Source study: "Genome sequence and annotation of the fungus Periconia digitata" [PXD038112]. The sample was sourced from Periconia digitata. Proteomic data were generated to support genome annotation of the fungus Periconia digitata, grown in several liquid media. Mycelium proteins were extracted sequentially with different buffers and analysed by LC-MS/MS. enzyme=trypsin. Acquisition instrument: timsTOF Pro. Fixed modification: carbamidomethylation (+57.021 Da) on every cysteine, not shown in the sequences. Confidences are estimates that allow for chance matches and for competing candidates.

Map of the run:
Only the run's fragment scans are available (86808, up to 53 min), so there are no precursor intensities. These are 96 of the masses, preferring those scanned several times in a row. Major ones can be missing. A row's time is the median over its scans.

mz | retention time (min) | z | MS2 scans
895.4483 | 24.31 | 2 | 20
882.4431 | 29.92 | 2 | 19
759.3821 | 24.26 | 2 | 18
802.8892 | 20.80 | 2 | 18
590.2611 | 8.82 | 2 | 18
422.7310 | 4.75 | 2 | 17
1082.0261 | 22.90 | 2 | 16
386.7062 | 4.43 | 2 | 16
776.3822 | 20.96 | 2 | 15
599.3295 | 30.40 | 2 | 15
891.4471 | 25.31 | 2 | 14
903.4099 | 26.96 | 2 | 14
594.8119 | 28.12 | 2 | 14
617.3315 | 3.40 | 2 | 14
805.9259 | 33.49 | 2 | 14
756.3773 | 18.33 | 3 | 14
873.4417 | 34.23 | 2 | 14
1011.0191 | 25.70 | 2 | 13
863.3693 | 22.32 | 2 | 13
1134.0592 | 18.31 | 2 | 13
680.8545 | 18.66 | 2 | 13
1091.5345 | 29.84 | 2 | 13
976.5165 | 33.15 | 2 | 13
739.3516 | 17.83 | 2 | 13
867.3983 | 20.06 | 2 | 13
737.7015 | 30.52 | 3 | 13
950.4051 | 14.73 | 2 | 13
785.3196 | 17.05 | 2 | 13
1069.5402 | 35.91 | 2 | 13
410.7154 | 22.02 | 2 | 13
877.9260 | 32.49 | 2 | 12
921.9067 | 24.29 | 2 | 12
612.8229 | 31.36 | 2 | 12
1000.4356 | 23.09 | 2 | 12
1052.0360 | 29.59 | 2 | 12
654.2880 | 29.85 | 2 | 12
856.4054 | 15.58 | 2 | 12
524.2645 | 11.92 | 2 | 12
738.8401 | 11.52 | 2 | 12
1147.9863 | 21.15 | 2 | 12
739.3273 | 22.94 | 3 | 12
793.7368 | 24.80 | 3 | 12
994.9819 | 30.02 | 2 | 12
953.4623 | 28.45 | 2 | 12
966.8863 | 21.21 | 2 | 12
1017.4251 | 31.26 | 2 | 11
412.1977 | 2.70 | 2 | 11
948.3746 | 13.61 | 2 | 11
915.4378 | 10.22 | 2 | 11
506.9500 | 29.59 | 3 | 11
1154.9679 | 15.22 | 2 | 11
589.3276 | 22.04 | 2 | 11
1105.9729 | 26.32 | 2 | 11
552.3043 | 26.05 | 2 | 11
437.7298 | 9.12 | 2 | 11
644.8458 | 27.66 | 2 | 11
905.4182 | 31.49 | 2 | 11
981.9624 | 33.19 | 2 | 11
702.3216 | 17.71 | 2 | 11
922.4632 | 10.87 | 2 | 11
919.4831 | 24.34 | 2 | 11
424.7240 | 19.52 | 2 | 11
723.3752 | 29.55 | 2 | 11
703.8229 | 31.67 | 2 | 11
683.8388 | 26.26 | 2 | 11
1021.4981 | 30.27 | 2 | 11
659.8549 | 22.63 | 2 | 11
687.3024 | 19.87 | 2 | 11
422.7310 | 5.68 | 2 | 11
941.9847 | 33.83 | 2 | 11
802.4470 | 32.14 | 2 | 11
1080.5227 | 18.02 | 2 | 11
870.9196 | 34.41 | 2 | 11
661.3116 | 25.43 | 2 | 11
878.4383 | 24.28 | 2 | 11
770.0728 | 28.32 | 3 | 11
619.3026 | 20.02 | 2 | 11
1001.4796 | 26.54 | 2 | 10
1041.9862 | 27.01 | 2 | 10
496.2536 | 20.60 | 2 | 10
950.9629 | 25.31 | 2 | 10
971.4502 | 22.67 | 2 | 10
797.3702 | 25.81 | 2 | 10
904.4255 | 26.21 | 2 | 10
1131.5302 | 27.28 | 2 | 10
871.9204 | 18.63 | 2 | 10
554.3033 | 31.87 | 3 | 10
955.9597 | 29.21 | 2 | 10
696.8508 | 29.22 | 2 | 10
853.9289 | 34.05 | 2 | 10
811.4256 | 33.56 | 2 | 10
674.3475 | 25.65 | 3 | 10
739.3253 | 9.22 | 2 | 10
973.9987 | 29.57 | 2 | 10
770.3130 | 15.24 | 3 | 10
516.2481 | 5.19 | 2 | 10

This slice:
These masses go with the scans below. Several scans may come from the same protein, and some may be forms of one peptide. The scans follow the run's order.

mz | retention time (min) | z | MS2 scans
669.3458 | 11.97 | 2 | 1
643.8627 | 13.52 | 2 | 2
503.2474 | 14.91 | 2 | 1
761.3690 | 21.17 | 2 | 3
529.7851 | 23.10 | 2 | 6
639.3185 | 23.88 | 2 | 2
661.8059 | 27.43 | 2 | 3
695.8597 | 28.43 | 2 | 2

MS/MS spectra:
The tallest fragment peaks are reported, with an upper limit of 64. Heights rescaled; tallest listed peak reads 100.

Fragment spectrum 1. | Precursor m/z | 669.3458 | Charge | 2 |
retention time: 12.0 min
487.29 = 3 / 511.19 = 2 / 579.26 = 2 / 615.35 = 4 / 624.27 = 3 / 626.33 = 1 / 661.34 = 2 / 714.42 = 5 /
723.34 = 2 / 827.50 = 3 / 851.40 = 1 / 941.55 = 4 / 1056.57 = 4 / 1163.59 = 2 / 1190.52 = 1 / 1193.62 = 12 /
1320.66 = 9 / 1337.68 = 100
Peak annotations: 487.29 y5, 615.35 y6, 714.42 y7, 827.50 y8, 941.55 y9, 1056.57 y10, 1193.62 y11, 511.19 b5, 624.27 b6, 723.34 b7, 851.40 b8, 1163.59 b12, 1337.68 precursor
Rank 1: SGHDNLVQGGVVR (firm)
Protein: assimilatory sulfite reductase (NADPH) (PDIGIT_LOCUS4654, A0A9W4XK99)

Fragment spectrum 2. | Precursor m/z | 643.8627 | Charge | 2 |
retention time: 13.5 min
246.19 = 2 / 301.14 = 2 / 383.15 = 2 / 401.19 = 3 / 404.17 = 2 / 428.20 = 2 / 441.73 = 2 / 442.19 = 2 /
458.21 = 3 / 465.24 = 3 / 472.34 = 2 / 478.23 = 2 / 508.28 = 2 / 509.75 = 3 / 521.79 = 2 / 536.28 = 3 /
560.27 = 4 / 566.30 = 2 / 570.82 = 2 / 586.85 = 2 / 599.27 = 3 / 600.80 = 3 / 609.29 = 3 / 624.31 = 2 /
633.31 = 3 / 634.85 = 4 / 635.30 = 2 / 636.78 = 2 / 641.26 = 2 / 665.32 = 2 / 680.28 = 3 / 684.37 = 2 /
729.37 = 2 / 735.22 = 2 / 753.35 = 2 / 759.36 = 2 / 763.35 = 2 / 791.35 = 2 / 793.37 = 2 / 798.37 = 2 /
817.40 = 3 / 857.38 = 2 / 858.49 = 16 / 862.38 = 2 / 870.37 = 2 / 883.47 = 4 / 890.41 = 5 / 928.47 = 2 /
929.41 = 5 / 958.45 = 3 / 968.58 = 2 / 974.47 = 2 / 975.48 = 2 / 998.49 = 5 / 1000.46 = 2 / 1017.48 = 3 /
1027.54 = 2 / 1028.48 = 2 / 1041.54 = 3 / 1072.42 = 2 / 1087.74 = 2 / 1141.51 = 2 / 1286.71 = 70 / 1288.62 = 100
Peak annotations: 246.19 y2, 858.49 y8, 586.85 y11++, 301.14 b3, 928.47 b9, 570.82 b11++, 968.58 y9-H2O, 508.28 b5-H2O, 624.31 b6-NH3, 798.37 b8-NH3, 634.85 precursor-H2O++
Rank 1: NSVKPDSSIIVK (fair)
Protein: assimilatory sulfite reductase (NADPH) (PDIGIT_LOCUS4654, A0A9W4XK99), if the peptide is right

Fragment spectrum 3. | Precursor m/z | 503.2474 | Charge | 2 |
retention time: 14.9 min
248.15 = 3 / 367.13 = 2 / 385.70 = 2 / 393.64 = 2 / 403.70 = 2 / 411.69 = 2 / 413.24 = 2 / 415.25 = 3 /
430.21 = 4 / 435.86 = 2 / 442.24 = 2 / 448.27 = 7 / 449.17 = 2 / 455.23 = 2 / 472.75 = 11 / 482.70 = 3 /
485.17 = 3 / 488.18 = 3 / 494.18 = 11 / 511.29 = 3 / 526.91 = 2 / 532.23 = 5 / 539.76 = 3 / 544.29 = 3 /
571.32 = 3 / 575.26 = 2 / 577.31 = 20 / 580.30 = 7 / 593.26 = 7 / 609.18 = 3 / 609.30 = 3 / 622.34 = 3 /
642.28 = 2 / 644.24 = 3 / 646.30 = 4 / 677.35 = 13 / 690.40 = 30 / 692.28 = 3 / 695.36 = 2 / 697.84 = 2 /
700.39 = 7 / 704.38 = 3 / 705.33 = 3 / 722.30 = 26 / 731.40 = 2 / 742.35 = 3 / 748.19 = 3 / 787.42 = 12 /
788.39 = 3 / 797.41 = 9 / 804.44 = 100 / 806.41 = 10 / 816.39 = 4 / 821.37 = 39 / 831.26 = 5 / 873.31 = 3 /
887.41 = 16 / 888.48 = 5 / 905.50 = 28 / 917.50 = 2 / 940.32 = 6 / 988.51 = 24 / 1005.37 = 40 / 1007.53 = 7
Peak annotations: 593.26 y5, 722.30 y6, 821.37 y7, 413.24 b4
Rank 1: AIVEMEEGK (good)
Protein: alcohol dehydrogenase (NADP(+)) (PDIGIT_LOCUS2015, A0A9W4U4Q2)
Probable co-eluting peptide: TTNIESLTK [z=2] - 577.31 y5, 646.30 b6, 690.40 y6, 804.44 y7, 905.50 y8

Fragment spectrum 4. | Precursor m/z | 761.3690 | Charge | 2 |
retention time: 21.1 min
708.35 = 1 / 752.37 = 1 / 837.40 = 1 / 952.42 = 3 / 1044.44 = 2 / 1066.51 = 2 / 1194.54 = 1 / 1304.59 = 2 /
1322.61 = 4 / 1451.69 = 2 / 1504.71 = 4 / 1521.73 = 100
Peak annotations: 708.35 y6, 837.40 y7, 952.42 y8, 1194.54 y10, 1322.61 y11, 1044.44 b9, 1304.59 y11-H2O, 752.37 precursor-H2O++, 1521.73 precursor
Rank 1: AKQELDEDDLAFK (good)
Protein: Uncharacterized protein (PDIGIT_LOCUS536, A0A9W4XGB7)

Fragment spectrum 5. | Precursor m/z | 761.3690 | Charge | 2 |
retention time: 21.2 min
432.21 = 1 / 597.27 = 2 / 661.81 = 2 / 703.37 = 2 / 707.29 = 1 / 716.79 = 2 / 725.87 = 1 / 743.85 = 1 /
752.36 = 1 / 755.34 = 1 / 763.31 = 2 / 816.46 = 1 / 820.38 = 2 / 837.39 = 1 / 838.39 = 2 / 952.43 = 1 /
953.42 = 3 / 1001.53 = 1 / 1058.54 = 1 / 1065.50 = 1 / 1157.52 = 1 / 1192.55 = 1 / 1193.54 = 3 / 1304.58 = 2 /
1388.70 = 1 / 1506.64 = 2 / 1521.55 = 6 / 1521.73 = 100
Peak annotations: 837.39 y7, 952.43 y8, 1065.50 y9, 661.81 y11++, 725.87 y12++, 1157.52 b10, 820.38 y7-NH3, 1304.58 y11-H2O, 752.36 precursor-H2O++, 1521.73 precursor
Rank 1: AKQELDEDDLAFK (good)
Protein: Uncharacterized protein (PDIGIT_LOCUS536, A0A9W4XGB7)

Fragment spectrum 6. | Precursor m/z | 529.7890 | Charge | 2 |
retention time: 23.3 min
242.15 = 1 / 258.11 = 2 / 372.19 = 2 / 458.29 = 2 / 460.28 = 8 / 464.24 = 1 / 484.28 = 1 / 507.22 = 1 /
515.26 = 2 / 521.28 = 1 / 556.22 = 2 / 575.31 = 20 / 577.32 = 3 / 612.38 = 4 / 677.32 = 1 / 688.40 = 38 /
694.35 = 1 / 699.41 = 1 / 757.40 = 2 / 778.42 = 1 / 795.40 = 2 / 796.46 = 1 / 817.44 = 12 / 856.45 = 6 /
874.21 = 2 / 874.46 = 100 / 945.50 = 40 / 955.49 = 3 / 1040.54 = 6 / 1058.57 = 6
Peak annotations: 460.28 y4, 575.31 y5, 688.40 y6, 817.44 y7, 874.46 y8, 945.50 y9, 484.28 b5, 856.45 y8-H2O, 464.24 y9-H2O++, 521.28 precursor-NH3++, 258.11 internal-AGE
Rank 1: LAGELDATLR (firm)
Protein: assimilatory sulfite reductase (NADPH) (PDIGIT_LOCUS4654, A0A9W4XK99)

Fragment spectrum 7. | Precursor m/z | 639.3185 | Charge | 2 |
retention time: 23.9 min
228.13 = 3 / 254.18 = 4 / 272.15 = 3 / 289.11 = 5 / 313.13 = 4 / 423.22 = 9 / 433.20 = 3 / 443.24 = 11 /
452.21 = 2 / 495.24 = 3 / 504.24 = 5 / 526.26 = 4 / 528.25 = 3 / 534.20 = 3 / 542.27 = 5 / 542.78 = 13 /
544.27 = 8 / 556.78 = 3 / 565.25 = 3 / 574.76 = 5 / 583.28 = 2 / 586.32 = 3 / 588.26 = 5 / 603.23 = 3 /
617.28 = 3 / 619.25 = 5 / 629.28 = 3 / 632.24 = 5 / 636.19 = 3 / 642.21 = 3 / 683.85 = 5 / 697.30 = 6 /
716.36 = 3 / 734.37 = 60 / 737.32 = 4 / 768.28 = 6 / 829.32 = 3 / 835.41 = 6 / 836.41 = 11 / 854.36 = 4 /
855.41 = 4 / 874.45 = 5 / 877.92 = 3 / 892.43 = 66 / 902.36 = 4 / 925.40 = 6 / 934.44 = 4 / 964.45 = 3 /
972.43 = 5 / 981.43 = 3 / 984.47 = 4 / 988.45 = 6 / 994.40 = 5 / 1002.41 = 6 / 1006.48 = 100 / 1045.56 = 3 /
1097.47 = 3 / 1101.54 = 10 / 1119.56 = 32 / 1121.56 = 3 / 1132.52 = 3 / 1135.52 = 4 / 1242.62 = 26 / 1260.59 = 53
Peak annotations: 423.22 y3, 734.37 y6, 835.41 y7, 892.43 y8, 1006.48 y9, 1119.56 y10, 544.27 b6, 855.41 b9, 716.36 y6-H2O, 1101.54 y10-H2O, 526.26 b6-H2O, 984.47 b10-H2O, 228.13 internal-IN, 588.26 internal-PDVFE
Rank 1: SAINGTPDVFEK (firm)
Protein: assimilatory sulfite reductase (NADPH) (PDIGIT_LOCUS4654, A0A9W4XK99)

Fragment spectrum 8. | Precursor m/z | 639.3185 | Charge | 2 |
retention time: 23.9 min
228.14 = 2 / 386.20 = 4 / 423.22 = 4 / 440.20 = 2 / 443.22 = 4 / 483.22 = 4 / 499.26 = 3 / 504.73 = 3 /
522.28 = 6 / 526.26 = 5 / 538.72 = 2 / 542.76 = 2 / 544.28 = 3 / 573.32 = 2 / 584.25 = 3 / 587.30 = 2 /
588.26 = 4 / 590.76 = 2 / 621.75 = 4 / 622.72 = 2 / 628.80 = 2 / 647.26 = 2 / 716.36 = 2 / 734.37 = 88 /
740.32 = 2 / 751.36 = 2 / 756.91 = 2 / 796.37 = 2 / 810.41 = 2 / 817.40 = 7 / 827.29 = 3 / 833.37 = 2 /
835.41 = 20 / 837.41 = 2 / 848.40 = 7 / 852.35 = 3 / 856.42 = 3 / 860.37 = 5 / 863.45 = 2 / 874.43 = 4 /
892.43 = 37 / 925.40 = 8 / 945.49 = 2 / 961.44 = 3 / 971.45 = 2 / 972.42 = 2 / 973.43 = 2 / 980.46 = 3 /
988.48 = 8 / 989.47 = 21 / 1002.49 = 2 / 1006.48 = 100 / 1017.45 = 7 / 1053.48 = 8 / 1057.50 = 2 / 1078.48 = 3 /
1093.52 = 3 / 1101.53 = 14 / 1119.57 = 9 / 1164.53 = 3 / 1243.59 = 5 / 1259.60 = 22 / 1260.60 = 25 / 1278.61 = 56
Same precursor as scan 7 and at about the same time. The peaks in common include scan 7's b6, y3, y6, y7, y8, y9 and y10.
Peak annotations: 423.22 y3, 522.28 y4, 734.37 y6, 835.41 y7, 892.43 y8, 1006.48 y9, 1119.57 y10, 386.20 b4, 443.22 b5, 544.28 b6, 1002.49 b10, 716.36 y6-H2O, 817.40 y7-H2O, 874.43 y8-H2O, 988.48 y9-H2O, 989.47 y9-NH3, 1101.53 y10-H2O, 587.30 y11-NH3++, 526.26 b6-H2O, 837.41 b9-H2O, 588.26 internal-PDVFE
Rank 1: SAINGTPDVFEK (firm)
Protein: assimilatory sulfite reductase (NADPH) (PDIGIT_LOCUS4654, A0A9W4XK99)

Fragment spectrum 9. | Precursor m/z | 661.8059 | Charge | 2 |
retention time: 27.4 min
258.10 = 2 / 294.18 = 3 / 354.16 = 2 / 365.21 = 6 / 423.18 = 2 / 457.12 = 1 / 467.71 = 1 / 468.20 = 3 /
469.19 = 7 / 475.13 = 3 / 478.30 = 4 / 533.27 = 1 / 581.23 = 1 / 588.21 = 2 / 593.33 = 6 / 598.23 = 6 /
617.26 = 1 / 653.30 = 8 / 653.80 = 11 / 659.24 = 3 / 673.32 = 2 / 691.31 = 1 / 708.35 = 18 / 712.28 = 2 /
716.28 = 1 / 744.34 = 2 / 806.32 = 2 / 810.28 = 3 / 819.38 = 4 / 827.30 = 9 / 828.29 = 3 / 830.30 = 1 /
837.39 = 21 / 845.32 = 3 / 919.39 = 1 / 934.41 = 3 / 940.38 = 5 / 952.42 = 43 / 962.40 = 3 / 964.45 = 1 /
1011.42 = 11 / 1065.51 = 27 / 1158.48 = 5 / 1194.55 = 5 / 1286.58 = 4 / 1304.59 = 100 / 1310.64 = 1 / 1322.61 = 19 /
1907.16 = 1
Compared with scan 4, the neutral mass is about 199.13 Da lighter. Shared peaks include scan 4's y6, y7, y8 and y10. Moved by the same mass: that scan's b9 to 845.32 (b7 here).
Peak annotations: 294.18 y2, 365.21 y3, 478.30 y4, 593.33 y5, 708.35 y6, 837.39 y7, 952.42 y8, 1065.51 y9, 533.27 y9++, 1194.55 y10, 845.32 b7, 819.38 y7-H2O, 934.41 y8-H2O, 467.71 y8-H2O++, 354.16 b3-NH3, 468.20 b4-H2O, 469.19 b4-NH3, 598.23 b5-NH3, 712.28 b6-H2O, 827.30 b7-H2O, 828.29 b7-NH3, 940.38 b8-H2O, 1011.42 b9-H2O, 1158.48 b10-H2O, 653.30 precursor-NH3++, 1322.61 precursor, 475.13 internal-DEDD, 653.80 precursor-NH3++ 13C
Rank 1: QELDEDDLAFK (firm)
Protein: Uncharacterized protein (PDIGIT_LOCUS536, A0A9W4XGB7)

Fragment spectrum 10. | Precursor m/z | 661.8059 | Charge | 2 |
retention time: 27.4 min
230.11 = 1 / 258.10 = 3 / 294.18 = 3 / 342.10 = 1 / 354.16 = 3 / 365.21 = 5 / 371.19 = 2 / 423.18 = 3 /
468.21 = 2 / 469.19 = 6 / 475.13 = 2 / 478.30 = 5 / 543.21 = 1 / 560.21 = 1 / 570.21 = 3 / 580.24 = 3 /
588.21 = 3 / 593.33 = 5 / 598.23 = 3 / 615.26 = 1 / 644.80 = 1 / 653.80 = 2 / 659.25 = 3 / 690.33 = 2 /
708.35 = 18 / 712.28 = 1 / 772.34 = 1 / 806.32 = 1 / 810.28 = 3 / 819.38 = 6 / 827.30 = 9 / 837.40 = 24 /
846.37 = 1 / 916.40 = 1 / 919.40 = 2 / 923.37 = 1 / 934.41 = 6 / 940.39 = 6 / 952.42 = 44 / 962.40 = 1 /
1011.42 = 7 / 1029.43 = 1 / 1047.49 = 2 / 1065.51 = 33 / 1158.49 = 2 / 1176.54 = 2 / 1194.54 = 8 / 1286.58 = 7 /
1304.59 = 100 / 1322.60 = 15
Same precursor as scan 9 and at about the same time. Shared peaks include that scan's y3, y4, y5, y6, y7, y8, y9 and y10.
Peak annotations: 294.18 y2, 365.21 y3, 478.30 y4, 593.33 y5, 708.35 y6, 837.40 y7, 952.42 y8, 1065.51 y9, 1194.54 y10, 258.10 b2, 371.19 b3, 615.26 b5, 1029.43 b9, 690.33 y6-H2O, 819.38 y7-H2O, 934.41 y8-H2O, 1047.49 y9-H2O, 1176.54 y10-H2O, 354.16 b3-NH3, 468.21 b4-H2O, 469.19 b4-NH3, 598.23 b5-NH3, 712.28 b6-H2O, 827.30 b7-H2O, 940.39 b8-H2O, 1011.42 b9-H2O, 1158.49 b10-H2O, 230.11 a2, 1322.60 precursor, 475.13 internal-DEDD
Rank 1: QELDEDDLAFK (firm)
Protein: Uncharacterized protein (PDIGIT_LOCUS536, A0A9W4XGB7)

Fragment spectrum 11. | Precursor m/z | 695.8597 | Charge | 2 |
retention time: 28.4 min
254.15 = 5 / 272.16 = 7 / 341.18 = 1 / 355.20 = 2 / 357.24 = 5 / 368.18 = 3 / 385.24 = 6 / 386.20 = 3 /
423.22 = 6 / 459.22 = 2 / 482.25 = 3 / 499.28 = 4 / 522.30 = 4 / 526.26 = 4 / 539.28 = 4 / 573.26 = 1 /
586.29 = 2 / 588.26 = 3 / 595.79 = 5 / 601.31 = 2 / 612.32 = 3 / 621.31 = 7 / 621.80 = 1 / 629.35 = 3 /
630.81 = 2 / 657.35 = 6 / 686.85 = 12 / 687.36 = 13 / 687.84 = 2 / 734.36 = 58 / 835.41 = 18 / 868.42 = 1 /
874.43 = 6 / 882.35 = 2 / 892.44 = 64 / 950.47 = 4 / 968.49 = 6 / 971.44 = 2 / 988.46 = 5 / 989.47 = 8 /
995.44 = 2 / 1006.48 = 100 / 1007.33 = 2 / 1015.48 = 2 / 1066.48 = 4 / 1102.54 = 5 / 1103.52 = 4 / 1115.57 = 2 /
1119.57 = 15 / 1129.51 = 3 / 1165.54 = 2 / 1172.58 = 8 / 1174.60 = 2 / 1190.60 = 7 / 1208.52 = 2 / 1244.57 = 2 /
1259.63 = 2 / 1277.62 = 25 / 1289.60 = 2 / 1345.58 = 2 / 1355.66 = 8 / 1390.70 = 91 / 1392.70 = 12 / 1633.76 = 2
Relative to scan 7, the neutral mass is about 113.08 Da heavier. Shared peaks include that scan's y3, y6, y7, y8, y9 and y10. Moved by the same mass: that scan's b6 to 657.35 (b7 here), b9 to 968.49 (b10 here).
Peak annotations: 423.22 y3, 734.36 y6, 835.41 y7, 892.44 y8, 1006.48 y9, 1119.57 y10, 1190.60 y11, 595.79 y11++, 1277.62 y12, 272.16 b3, 385.24 b4, 499.28 b5, 657.35 b7, 968.49 b10, 1115.57 b11, 874.43 y8-H2O, 988.46 y9-H2O, 989.47 y9-NH3, 1102.54 y10-NH3, 1172.58 y11-H2O, 1259.63 y12-H2O, 630.81 y12-NH3++, 254.15 b3-H2O, 482.25 b5-NH3, 539.28 b6-NH3, 950.47 b10-H2O, 357.24 a4, 686.85 precursor-H2O++, 687.36 precursor-NH3++, 386.20 internal-SAIN, 459.22 internal-PDVF, 588.26 internal-PDVFE
Rank 1: LSAINGTPDVFEK (firm)
Protein: assimilatory sulfite reductase (NADPH) (PDIGIT_LOCUS4654, A0A9W4XK99)

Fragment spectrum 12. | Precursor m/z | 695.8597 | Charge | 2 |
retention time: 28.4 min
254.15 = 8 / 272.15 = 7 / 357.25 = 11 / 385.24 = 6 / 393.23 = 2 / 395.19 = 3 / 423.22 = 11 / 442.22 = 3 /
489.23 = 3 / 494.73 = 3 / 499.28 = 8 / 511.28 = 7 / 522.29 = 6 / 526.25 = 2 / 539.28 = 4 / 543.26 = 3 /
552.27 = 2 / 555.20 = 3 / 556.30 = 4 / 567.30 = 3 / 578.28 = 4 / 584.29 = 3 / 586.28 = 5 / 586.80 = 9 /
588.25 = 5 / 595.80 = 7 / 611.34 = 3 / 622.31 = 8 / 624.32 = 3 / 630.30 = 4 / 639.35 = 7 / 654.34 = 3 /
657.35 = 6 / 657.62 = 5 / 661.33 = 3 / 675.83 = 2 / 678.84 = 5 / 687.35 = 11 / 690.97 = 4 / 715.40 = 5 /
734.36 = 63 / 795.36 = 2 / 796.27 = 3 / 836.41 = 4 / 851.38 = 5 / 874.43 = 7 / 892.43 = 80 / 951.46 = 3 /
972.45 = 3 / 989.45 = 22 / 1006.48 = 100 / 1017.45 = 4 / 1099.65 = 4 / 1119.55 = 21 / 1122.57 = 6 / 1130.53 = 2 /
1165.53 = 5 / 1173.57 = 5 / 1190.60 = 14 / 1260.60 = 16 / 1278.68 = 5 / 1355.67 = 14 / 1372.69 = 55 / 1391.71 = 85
The same precursor as scan 11 and at about the same time. Shared peaks include scan 11's b7, y3, y6, y8, y9, y10, y11 and y11++.
Peak annotations: 423.22 y3, 522.29 y4, 734.36 y6, 892.43 y8, 1006.48 y9, 1119.55 y10, 1190.60 y11, 595.80 y11++, 272.15 b3, 385.24 b4, 499.28 b5, 556.30 b6, 657.35 b7, 874.43 y8-H2O, 989.45 y9-NH3, 494.73 y9-H2O++, 1173.57 y11-NH3, 586.80 y11-H2O++, 1260.60 y12-NH3, 630.30 y12-H2O++, 254.15 b3-H2O, 539.28 b6-NH3, 639.35 b7-H2O, 951.46 b10-NH3, 357.25 a4, 687.35 precursor-NH3++
Rank 1: LSAINGTPDVFEK (firm)
Protein: assimilatory sulfite reductase (NADPH) (PDIGIT_LOCUS4654, A0A9W4XK99)

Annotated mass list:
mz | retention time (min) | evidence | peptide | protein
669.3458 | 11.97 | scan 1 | SGHDNLVQGGVVR | assimilatory sulfite reductase (NADPH) (A0A9W4XK99)
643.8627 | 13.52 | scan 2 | NSVKPDSSIIVK (uncertain) | assimilatory sulfite reductase (NADPH) (A0A9W4XK99), if the peptide is right
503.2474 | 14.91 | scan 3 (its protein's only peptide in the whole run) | AIVEMEEGK | alcohol dehydrogenase (NADP(+)) (A0A9W4U4Q2) (rests on one peptide)
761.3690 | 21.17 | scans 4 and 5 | AKQELDEDDLAFK | Uncharacterized protein (A0A9W4XGB7)
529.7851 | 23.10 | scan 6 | LAGELDATLR | assimilatory sulfite reductase (NADPH) (A0A9W4XK99)
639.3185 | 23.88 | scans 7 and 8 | SAINGTPDVFEK | assimilatory sulfite reductase (NADPH) (A0A9W4XK99)
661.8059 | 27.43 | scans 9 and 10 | QELDEDDLAFK | Uncharacterized protein (A0A9W4XGB7)
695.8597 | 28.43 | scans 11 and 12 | LSAINGTPDVFEK | assimilatory sulfite reductase (NADPH) (A0A9W4XK99)

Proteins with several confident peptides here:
- Scans 1, 6, 7, 8, 11 and 12: 4 peptides of assimilatory sulfite reductase (NADPH) (PDIGIT_LOCUS4654, A0A9W4XK99). These scans cover residues 444-456 and 574-596 of its 1058 residues. Scan 2 may belong here too.
- Scans 4, 5, 9 and 10: 2 peptides of Uncharacterized protein (PDIGIT_LOCUS536, A0A9W4XGB7). These scans cover residues 40-52 of its 111 residues.